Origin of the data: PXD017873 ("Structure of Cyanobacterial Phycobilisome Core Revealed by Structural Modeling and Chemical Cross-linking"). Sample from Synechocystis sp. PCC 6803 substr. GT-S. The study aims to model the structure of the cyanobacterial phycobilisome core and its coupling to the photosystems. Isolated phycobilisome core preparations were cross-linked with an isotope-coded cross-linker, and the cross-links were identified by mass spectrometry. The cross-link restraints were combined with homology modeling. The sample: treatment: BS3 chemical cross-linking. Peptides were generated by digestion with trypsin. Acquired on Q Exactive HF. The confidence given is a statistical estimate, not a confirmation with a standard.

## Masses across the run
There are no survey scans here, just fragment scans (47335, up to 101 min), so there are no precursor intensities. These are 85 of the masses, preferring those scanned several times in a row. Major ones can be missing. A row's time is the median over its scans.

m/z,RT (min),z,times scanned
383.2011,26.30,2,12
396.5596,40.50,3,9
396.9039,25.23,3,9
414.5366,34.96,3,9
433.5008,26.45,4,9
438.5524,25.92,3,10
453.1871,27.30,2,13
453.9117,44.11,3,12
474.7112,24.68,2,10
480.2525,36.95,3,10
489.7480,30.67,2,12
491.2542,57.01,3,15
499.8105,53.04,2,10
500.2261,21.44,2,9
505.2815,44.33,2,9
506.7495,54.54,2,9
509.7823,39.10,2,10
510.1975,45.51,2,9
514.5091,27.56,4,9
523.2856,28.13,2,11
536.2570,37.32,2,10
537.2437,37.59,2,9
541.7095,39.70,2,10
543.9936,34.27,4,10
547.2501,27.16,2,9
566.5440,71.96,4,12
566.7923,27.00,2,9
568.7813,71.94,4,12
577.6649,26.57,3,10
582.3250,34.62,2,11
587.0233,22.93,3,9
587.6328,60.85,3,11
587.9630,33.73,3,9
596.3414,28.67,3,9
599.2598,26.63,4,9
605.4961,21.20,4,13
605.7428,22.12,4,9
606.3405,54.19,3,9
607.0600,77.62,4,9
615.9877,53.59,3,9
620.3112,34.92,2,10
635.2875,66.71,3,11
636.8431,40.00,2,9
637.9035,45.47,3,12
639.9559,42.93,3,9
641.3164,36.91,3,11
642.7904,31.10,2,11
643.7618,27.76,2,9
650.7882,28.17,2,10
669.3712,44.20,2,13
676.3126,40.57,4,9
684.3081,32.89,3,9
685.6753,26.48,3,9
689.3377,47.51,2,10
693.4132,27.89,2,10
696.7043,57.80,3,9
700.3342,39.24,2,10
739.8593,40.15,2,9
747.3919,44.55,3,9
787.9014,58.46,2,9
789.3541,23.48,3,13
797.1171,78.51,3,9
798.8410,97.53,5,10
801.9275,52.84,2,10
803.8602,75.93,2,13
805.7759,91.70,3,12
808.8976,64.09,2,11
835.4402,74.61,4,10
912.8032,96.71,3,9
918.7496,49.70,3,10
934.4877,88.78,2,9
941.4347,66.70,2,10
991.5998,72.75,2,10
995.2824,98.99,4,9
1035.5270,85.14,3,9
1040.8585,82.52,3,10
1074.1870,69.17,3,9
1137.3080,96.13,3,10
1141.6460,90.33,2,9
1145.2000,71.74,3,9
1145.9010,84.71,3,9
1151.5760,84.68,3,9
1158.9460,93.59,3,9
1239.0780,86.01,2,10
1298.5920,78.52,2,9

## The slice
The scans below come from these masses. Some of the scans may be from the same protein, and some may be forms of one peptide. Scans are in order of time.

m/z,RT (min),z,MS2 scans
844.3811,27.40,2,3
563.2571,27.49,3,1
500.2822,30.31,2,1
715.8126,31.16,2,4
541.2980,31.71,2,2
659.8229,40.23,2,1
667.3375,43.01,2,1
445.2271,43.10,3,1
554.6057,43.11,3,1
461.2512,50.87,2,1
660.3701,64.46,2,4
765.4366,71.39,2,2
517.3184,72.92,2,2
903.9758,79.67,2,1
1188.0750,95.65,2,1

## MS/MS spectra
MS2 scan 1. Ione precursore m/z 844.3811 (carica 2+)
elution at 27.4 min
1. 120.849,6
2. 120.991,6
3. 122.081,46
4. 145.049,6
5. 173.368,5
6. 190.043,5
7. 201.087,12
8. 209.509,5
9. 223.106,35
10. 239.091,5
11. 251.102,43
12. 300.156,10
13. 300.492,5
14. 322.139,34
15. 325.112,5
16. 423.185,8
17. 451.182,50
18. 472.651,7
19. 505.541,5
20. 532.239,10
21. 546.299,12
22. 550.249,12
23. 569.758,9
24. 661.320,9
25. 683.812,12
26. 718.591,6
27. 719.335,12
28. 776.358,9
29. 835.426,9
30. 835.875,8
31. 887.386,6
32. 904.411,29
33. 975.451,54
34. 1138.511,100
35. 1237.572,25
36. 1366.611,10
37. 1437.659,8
ID: SYAEVYAQDDNREK (very high, 99%)
Source protein: Catalase-peroxidase (katG, P73911)
Ions assigned:
1138.511	y9
975.451	y8
451.182	b4
251.102	b2
223.106	a2
322.139	b3
904.411	y7
1237.572	y10
550.249	b5
546.299	y4
683.812	y11^2
201.087	AE internal
719.335	y12^2
532.239	b5-18
300.156	AEV internal
1366.611	y11
569.758	y9^2
776.358	y6
661.320	y5
1437.659	y12
835.875	parent-17^2
423.185	a4
887.386	y7-17

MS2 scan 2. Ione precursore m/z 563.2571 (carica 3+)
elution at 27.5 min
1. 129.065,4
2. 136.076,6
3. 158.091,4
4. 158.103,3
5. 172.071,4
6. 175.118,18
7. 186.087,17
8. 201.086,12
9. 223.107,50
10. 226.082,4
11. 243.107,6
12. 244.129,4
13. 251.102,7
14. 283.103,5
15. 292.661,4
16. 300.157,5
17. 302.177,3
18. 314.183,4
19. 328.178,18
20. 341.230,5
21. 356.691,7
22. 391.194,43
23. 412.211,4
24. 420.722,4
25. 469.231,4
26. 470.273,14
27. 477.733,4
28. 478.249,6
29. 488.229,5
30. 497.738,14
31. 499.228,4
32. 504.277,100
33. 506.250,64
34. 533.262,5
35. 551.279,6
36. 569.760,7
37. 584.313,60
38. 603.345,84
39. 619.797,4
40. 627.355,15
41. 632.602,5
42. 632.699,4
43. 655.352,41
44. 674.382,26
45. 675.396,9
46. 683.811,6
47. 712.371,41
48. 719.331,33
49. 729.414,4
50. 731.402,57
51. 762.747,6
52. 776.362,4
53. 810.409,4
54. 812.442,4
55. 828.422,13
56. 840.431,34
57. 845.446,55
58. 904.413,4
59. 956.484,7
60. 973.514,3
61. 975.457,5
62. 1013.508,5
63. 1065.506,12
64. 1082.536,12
Same neutral mass as scan 1, at another charge and at about the same time. Recurring here: that scan's b2, y6, y7, y8, y9^2, y11^2 and y12^2.
ID: SYAEVYAQDDNREK (high, 90%)
Source protein: Catalase-peroxidase (katG, P73911)
Ions assigned:
223.107	a2
719.331	y12^2
569.760	y9^2
251.102	b2
683.811	y11^2
136.076	immonium Y
975.457	y8
488.229	y8^2
904.413	y7
776.362	y6
Looks chimeric with: RIAENAGQNGAVISER (3+), giving y1 175.118, b3 341.230, y3 391.194, b4 470.273, y4 504.277, b5 584.313, y5 603.345, b6 655.352, y6 674.382, b7 712.371, y7 731.402, b8 840.431, y8 845.446, b11 1082.536

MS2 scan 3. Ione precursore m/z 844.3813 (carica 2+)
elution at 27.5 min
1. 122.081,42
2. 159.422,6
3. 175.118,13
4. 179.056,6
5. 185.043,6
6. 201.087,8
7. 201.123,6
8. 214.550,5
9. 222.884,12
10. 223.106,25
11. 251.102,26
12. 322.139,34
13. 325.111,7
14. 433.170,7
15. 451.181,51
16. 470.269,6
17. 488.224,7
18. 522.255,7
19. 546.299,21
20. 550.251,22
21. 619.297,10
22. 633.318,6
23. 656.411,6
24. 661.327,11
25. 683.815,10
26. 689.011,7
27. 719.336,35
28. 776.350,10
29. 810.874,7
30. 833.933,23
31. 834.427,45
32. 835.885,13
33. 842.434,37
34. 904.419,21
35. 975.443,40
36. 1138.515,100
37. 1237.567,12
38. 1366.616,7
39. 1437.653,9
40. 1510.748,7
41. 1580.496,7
Same precursor as scan 1 and at about the same time. Recurring here: that scan's y7, y8, y9, y10, y11, y11^2, y12 and y12^2.
ID: SYAEVYAQDDNREK (very high, 99%)
Source protein: Catalase-peroxidase (katG, P73911)
Ions assigned:
1138.515	y9
451.181	b4
975.443	y8
719.336	y12^2
322.139	b3
251.102	b2
223.106	a2
550.251	b5
546.299	y4
904.419	y7
1237.567	y10
661.327	y5
776.350	y6
683.815	y11^2
619.297	y10^2
1437.653	y12
201.087	AE internal
1366.616	y11
522.255	a5
433.170	b4-18
488.224	y8^2

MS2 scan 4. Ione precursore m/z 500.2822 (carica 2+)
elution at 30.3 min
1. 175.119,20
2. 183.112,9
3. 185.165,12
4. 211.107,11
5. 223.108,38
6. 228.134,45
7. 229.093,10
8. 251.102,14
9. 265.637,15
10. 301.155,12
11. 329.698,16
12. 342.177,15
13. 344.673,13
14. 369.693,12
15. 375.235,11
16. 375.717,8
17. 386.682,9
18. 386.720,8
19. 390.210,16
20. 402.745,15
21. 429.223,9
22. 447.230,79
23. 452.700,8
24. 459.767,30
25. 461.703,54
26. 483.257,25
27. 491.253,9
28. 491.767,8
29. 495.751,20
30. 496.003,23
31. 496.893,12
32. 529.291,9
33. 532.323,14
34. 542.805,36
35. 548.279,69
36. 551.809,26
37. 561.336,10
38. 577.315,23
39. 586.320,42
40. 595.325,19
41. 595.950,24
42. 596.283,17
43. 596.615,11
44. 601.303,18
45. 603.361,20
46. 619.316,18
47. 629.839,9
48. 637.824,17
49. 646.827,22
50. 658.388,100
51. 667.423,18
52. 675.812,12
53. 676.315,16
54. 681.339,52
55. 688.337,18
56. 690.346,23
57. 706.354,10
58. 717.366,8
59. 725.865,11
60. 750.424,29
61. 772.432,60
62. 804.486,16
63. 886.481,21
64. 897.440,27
ID: INNPSVLSR (very high, 99%)
Source protein: Probable phosphoketolase (slr0453, P74690)
Ions assigned:
658.388	y6
772.432	y7
228.134	b2
886.481	y8
175.119	y1
329.698	y6^2
342.177	b3
211.107	b2-17
375.235	y3
561.336	y5
491.767	parent-17^2
386.720	y7^2

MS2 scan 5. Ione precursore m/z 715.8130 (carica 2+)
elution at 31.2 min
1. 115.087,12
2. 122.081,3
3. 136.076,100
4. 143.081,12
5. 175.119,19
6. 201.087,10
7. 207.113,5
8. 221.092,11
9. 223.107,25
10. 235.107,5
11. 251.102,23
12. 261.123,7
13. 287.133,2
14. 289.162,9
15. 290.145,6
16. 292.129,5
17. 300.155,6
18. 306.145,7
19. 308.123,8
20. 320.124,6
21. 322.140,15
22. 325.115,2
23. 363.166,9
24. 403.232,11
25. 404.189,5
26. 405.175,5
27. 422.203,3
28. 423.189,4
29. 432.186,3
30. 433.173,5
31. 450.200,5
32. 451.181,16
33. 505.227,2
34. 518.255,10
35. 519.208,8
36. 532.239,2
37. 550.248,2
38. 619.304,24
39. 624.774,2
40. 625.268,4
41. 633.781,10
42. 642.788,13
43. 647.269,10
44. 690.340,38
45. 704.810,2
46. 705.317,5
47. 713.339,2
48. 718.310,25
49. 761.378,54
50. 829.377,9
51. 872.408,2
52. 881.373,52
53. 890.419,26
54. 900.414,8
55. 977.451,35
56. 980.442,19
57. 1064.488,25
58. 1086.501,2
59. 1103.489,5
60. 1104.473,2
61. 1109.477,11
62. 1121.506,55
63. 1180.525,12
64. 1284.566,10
Relative to scan 1, this peptide measures about 257.14 Da lighter. Shared peaks include that scan's b2, b3, b4 and b5. Moved by the same mass: scan 1's y4 to 289.162 (y2 here), y5 to 404.189 (y3 here), y7 to 647.269 (y5 here), y8 to 718.310 (y6 here), y9 to 881.373 (y7 here).
ID: SYAEVYAQDDNR (very high, 99%)
Source protein: Catalase-peroxidase (katG, P73911)
Ions assigned:
136.076	immonium Y
881.373	y7
223.107	a2
718.310	y6
251.102	b2
980.442	y8
175.119	y1
451.181	b4
322.140	b3
1180.525	y10
1109.477	y9
201.087	AE internal
647.269	y5
363.166	YAQ internal
289.162	y2
519.208	y4
300.155	AEV internal
235.107	YA internal
404.189	y3
207.113	YA-28 internal
433.173	b4-18
423.189	a4
432.186	y7-18^2
550.248	b5
532.239	b5-18

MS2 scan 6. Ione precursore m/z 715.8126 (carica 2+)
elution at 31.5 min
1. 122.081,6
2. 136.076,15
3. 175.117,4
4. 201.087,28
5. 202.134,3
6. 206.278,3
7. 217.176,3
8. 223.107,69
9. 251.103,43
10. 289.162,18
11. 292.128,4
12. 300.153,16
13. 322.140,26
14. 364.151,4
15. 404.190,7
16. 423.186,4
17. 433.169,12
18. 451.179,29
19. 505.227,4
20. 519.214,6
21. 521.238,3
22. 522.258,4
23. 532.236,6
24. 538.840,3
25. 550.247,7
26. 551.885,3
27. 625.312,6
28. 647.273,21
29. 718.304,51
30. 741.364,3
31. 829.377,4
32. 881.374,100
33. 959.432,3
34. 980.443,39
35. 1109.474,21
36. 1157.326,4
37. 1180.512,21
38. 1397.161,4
Same precursor as scan 5 and at about the same time. The peaks in common include scan 5's y3, y4, y5, y6, y7, y8, y9 and y10.
ID: SYAEVYAQDDNR (very high, 99%)
Source protein: Catalase-peroxidase (katG, P73911)
Ions assigned:
881.374	y7
223.107	a2
718.304	y6
251.103	b2
980.443	y8
451.179	b4
201.087	AE internal
322.140	b3
647.273	y5
1180.512	y10
1109.474	y9
289.162	y2
300.153	AEV internal
136.076	immonium Y
433.169	b4-18
404.190	y3
550.247	b5
532.236	b5-18
519.214	y4
522.258	a5
423.186	a4
175.117	y1
364.151	YAE internal

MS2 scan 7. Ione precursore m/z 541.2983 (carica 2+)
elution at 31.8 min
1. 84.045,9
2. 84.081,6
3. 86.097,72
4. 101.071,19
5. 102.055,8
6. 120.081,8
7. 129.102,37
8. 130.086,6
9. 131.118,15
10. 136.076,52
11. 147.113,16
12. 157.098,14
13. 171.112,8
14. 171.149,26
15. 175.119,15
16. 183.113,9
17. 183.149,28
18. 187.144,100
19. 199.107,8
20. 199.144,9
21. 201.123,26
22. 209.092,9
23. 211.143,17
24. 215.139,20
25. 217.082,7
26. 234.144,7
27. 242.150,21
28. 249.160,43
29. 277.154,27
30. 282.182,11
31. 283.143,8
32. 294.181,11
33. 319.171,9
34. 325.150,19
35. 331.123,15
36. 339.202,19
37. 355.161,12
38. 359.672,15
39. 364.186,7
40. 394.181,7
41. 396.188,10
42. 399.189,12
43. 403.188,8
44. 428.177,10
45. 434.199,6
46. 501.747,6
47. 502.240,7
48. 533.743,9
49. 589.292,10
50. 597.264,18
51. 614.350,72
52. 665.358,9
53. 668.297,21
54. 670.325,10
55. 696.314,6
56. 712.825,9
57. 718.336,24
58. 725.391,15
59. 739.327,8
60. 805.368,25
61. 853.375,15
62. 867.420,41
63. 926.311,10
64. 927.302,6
ID: EPLQPEQIK (high, 90%)
Source protein: Probable phosphoketolase (slr0453, P74690)
Ions assigned:
86.097	immonium L/I
614.350	y5
129.102	y1-18
805.368	b7-17
339.202	PLQ internal
101.071	immonium Q
147.113	y1
725.391	y6-17
355.161	QPE internal
209.092	b2-18
84.045	immonium E-18
199.107	a2
102.055	a1
84.081	immonium K-17
130.086	y1-17

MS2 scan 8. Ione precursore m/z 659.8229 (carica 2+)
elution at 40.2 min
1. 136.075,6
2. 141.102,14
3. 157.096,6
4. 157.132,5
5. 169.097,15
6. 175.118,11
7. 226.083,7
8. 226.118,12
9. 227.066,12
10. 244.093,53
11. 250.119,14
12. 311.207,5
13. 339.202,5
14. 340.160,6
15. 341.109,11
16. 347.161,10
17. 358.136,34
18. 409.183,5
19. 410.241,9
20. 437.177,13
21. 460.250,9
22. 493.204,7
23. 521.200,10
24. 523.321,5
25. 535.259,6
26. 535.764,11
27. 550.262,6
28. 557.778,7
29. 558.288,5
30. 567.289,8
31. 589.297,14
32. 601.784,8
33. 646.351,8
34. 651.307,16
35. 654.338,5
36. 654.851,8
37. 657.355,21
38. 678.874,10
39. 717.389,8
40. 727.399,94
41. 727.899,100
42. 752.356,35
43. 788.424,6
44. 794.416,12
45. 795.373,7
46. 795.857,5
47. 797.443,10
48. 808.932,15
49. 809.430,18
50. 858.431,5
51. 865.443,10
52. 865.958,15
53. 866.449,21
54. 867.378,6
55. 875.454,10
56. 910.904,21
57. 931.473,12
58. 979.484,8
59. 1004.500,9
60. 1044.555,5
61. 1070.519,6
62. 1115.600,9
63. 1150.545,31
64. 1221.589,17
ID: PAGNNLYEIGDR (very high, 99%)
Source protein: Catalase-peroxidase (katG, P73911)
Ions assigned:
752.356	y6
1150.545	y10
1221.589	y11
651.307	parent-17^2
169.097	b2
589.297	y5
141.102	a2
437.177	b5-17
226.118	b3
175.118	y1
865.443	y7
460.250	y4
979.484	y8
567.289	b6
136.075	immonium Y
340.160	b4
550.262	b6-17

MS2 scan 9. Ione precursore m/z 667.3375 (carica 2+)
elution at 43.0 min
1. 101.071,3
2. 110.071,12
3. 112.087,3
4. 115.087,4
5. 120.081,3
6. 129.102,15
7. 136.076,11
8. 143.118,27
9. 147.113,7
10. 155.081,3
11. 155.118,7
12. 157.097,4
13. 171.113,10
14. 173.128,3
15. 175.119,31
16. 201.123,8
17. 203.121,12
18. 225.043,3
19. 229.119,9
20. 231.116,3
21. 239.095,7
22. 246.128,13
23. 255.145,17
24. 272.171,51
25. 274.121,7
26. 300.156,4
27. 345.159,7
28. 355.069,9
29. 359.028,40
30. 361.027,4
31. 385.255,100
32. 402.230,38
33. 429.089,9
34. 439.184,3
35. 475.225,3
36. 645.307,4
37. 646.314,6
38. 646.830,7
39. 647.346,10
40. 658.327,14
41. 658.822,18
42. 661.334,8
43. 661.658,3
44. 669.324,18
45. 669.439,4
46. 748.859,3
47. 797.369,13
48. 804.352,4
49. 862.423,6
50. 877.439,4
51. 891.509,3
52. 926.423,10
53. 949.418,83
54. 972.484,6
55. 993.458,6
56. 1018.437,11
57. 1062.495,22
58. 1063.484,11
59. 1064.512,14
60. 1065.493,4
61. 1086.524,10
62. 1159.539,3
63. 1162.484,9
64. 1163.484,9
ID: VMNADRFDLPR (very high, 99%)
Source protein: Catalase-peroxidase (katG, P73911)
Ions assigned:
385.255	y3
949.418	b8
272.171	y2
402.230	y6^2
175.119	y1
1062.495	b9
658.822	parent-17^2
255.145	y2-17
658.327	parent-18^2
203.121	a2
647.346	y5
1086.524	y9-17
229.119	DL internal
201.123	DL-28 internal
345.159	b3
972.484	y8-17
120.081	immonium F
231.116	b2
112.087	immonium R-17

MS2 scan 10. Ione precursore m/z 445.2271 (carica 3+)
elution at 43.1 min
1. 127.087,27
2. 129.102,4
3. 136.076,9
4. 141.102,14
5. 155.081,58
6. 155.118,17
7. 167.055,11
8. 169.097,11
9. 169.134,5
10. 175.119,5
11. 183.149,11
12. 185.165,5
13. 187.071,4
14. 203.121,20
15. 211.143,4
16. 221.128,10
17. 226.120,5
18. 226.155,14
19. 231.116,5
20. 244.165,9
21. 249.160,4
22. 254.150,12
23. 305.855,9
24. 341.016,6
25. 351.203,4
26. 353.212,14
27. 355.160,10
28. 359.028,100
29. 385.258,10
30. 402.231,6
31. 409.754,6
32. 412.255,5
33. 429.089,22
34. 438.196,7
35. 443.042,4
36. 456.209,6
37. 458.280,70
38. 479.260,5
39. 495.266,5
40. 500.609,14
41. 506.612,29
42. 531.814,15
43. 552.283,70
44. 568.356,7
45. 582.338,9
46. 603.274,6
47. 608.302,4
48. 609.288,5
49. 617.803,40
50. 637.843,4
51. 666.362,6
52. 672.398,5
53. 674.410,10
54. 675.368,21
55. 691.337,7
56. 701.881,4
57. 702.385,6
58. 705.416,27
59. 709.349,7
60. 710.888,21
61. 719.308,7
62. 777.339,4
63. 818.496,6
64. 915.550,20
Same neutral mass as scan 9, at another charge and at about the same time. Recurring here: that scan's b2, y1, y3 and y6^2.
ID: VMNADRFDLPR (very high, 99%)
Source protein: Catalase-peroxidase (katG, P73911)
Ions assigned:
552.283	y9^2
617.803	y10^2
203.121	a2
385.258	y3
402.231	y6^2
495.266	y8^2
175.119	y1
609.288	y10-17^2
231.116	b2

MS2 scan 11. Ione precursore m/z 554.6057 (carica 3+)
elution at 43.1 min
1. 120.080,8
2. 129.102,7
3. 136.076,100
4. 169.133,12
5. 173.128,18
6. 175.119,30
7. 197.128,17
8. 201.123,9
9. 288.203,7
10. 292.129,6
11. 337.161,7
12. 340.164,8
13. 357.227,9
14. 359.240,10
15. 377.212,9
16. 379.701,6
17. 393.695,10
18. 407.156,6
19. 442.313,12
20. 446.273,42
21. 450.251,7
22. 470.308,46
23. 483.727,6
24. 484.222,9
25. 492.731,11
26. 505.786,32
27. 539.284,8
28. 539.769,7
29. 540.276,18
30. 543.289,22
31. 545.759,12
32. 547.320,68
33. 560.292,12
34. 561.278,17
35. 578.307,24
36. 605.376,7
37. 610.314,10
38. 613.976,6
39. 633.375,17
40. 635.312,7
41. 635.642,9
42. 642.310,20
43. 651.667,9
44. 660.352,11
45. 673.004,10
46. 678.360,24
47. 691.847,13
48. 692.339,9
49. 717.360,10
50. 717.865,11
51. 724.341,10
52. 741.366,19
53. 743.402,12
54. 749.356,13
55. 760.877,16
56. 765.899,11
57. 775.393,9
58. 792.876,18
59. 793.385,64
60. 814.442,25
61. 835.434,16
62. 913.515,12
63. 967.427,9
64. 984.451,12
ID: QAHLQYQDMTSAIR (very high, 99%)
Source protein: Probable phosphoketolase (slr0453, P74690)
Ions assigned:
136.076	immonium Y
547.320	y5
793.385	y7
446.273	y4
175.119	y1
578.307	b5
678.360	y6
741.366	b6
561.278	b5-17
984.451	b8
560.292	b5-18
660.352	y6-18
492.731	b8^2
724.341	b6-17
359.240	y3
967.427	b8-17
484.222	b8-17^2
337.161	b3
288.203	y2
450.251	b4
292.129	QY internal
407.156	YQD internal
483.727	b8-18^2

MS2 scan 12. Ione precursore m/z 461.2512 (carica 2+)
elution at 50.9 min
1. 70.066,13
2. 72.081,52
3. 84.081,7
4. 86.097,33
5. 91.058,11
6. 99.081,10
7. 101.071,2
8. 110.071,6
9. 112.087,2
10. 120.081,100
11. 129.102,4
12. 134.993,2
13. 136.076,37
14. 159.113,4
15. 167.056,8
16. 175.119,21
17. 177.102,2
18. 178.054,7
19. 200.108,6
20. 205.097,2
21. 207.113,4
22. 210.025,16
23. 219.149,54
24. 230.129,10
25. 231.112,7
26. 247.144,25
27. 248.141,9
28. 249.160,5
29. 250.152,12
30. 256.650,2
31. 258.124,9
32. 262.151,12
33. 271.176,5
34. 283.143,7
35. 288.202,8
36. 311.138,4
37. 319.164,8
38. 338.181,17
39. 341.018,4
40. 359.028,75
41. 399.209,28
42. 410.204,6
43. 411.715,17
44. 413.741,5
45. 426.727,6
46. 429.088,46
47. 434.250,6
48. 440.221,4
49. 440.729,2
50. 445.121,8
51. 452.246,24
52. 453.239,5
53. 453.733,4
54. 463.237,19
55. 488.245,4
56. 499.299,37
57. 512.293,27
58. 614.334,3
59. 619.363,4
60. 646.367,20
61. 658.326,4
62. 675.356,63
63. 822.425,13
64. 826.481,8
ID: QFFPNLR (very high, 98%)
Source protein: Probable phosphoketolase (slr0453, P74690)
Ions assigned:
120.081	immonium F
499.299	y4
86.097	immonium L/I
452.246	parent-18^2
175.119	y1
646.367	y5
70.066	immonium P
250.152	y4^2
258.124	b2-18
248.141	a2
288.202	y2
271.176	y2-17
112.087	immonium R-17
101.071	a1

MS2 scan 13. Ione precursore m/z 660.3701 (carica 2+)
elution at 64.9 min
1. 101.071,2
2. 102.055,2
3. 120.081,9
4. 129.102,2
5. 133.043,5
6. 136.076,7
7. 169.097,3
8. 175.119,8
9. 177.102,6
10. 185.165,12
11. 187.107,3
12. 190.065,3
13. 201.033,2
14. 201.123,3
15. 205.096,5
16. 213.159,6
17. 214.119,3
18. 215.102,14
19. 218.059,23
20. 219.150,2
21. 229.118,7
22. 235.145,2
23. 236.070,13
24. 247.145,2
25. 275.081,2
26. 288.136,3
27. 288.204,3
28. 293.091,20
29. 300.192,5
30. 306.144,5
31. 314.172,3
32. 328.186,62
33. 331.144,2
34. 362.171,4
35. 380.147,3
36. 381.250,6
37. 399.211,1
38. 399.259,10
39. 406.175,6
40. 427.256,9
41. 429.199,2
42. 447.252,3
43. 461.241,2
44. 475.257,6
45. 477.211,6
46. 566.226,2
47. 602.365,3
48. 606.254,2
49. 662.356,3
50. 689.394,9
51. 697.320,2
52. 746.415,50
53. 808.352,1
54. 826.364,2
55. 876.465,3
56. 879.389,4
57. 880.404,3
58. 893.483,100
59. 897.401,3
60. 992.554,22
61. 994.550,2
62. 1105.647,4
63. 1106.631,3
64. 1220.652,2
ID: VDLVFGSNSILR (very high, 99%)
Source protein: Catalase-peroxidase (katG, P73911)
Ions assigned:
893.483	y8
328.186	b3
746.415	y7
992.554	y9
215.102	b2
185.165	LV-28 internal
399.259	a4
120.081	immonium F
427.256	b4
689.394	y6
175.119	y1
229.118	DL internal
177.102	FG-28 internal
475.257	DLVF internal
213.159	LV internal
406.175	FGSN internal
300.192	a3
205.096	FG internal
1105.647	y10
187.107	a2
201.123	SI internal
876.465	y8-17
447.252	y8^2
602.365	y5
288.204	y2
219.150	VF-28 internal
247.145	VF internal
1220.652	y11

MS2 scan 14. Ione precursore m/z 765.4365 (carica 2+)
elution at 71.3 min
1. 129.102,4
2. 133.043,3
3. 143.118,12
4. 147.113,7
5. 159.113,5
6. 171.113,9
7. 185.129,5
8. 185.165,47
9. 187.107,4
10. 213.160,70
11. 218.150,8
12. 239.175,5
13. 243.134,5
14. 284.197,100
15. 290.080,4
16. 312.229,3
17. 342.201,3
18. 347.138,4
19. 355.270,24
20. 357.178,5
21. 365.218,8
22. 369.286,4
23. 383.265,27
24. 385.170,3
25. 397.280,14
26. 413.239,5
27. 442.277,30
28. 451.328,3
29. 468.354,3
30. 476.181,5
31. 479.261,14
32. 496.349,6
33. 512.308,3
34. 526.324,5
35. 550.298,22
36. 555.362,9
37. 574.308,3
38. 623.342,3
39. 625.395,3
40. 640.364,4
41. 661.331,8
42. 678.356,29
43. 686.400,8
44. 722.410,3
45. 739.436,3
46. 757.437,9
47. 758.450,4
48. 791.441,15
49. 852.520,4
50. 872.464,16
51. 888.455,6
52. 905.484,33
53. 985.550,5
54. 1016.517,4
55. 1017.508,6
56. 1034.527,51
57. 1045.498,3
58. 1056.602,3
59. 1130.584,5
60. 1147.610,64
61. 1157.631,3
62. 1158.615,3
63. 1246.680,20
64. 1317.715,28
ID: VLAVLENIQANFAK (high, 90%)
Ions assigned:
284.197	b3
213.160	b2
1147.610	y10
1034.527	y9
185.165	a2
905.484	y8
678.356	y6
1317.715	y12
383.265	b4
355.270	a4
550.298	y5
1246.680	y11
791.441	y7
397.280	LAVL internal
479.261	y4
143.118	AV-28 internal
171.113	AV internal
661.331	y6-17
218.150	y2
365.218	y3
147.113	y1
888.455	y8-17
1017.508	y9-17
496.349	b5
185.129	LA internal
1130.584	y10-17
243.134	LE internal
357.178	LEN internal
413.239	AVLE internal
129.102	y1-18
1016.517	y9-18
852.520	b8
468.354	a5
625.395	b6
574.308	y10^2
722.410	b7-17
739.436	b7
342.201	VLE internal

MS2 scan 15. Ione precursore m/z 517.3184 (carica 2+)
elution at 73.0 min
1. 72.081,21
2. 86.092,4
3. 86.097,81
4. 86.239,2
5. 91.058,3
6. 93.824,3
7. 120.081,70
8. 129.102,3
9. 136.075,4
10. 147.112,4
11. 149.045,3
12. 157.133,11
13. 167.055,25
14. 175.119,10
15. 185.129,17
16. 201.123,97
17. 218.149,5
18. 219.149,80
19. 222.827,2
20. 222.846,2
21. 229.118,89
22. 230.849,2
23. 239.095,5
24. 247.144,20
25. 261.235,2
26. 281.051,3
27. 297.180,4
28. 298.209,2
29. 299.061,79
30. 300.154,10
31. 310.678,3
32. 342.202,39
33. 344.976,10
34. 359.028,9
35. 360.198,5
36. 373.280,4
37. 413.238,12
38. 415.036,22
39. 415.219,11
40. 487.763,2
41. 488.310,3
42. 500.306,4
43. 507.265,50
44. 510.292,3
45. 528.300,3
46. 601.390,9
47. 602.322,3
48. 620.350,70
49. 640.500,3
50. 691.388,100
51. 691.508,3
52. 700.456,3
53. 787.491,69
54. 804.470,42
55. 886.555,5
ID: FVSVIDLLK (very high, 99%)
Source protein: Probable phosphoketolase (slr0453, P74690)
Ions assigned:
86.097	immonium L/I
219.149	a2
120.081	immonium F
787.491	y7
342.202	IDL internal
72.081	immonium V
247.144	b2
415.219	SVID internal
601.390	y5
886.555	y8
147.112	y1
373.280	y3
700.456	y6
129.102	y1-18
488.310	y4

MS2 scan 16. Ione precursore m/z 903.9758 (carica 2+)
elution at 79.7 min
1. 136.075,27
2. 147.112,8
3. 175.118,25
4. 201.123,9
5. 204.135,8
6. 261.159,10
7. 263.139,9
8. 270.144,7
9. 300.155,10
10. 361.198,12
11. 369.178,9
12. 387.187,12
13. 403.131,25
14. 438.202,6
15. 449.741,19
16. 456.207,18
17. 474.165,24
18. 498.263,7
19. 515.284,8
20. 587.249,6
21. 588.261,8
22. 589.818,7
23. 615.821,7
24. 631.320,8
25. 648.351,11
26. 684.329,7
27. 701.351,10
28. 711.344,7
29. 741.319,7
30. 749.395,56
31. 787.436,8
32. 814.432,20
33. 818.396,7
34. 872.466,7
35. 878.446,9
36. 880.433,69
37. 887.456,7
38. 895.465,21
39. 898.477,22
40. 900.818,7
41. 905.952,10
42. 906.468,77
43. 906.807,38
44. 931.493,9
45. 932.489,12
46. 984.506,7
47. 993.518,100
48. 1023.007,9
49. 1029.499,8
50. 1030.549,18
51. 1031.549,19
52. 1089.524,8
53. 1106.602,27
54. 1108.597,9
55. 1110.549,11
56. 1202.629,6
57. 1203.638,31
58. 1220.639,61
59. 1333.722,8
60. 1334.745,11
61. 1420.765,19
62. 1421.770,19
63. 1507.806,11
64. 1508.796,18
ID: ADISSLNILMTSTVWR (very high, 99%)
Source protein: Probable phosphoketolase (slr0453, P74690)
Ions assigned:
993.518	y8
880.433	y7
1220.639	y10
749.395	y6
1106.602	y9
175.118	y1
895.465	parent-17^2
814.432	b8
1421.770	y12+i
1420.765	y12
456.207	b5-18
361.198	y2
387.187	b4
648.351	y5
1507.806	y13
300.155	b3
701.351	b7
201.123	IS internal
369.178	b4-18
631.320	y5-17
1333.722	y11
684.329	b7-17
1202.629	y10-18

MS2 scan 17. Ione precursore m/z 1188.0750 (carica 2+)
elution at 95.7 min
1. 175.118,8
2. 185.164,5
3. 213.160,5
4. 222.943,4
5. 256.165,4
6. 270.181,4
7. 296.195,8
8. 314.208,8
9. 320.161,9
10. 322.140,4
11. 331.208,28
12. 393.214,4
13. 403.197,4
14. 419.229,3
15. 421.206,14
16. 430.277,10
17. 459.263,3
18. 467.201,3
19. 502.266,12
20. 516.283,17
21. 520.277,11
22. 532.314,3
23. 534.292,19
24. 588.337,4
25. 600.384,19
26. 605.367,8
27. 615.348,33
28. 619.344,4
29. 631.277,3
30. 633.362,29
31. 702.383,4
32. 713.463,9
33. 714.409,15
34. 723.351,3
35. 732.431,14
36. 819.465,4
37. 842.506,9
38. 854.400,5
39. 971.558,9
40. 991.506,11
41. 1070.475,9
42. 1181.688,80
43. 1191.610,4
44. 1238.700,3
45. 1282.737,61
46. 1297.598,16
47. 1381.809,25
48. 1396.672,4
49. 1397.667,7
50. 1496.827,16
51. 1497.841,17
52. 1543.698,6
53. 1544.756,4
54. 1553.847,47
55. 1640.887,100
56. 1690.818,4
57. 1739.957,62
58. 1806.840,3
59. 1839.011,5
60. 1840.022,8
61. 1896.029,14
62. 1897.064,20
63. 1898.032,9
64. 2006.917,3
ID: VGVLSNDFFVNLTDMAYQWR (high, 85%)
Source protein: Catalase-peroxidase (katG, P73911)
Ions assigned:
1297.598	y10
1070.475	y8
175.118	y1
1397.667	y11+i
854.400	y6
256.165	b3
1396.672	y11
1690.818	y13
723.351	y5
2006.917	y16

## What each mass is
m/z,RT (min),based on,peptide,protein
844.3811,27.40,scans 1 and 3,SYAEVYAQDDNREK,katG
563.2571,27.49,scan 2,SYAEVYAQDDNREK,katG
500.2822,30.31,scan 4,INNPSVLSR,slr0453
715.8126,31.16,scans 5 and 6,SYAEVYAQDDNR,katG
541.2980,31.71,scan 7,EPLQPEQIK,slr0453
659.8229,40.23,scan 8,PAGNNLYEIGDR,katG
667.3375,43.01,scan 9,VMNADRFDLPR,katG
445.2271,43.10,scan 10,VMNADRFDLPR,katG
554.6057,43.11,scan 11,QAHLQYQDMTSAIR,slr0453
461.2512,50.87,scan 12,QFFPNLR,slr0453
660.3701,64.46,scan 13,VDLVFGSNSILR,katG
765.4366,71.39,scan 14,VLAVLENIQANFAK,-
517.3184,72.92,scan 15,FVSVIDLLK,slr0453
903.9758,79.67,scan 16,ADISSLNILMTSTVWR,slr0453
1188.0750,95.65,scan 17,VGVLSNDFFVNLTDMAYQWR,katG

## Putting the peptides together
- Scans 1, 2, 3, 5, 6, 8, 9, 10, 13 and 17: 6 peptides of Catalase-peroxidase (katG, P73911). These scans cover residues 663-694, 706-731 and 743-753 of its 754 residues.
- Scans 4, 7, 11, 12, 15 and 16: 6 peptides of Probable phosphoketolase (slr0453, P74690). These scans cover residues 56-64, 225-233, 530-545, 603-616, 660-666 and 669-677 of its 805 residues.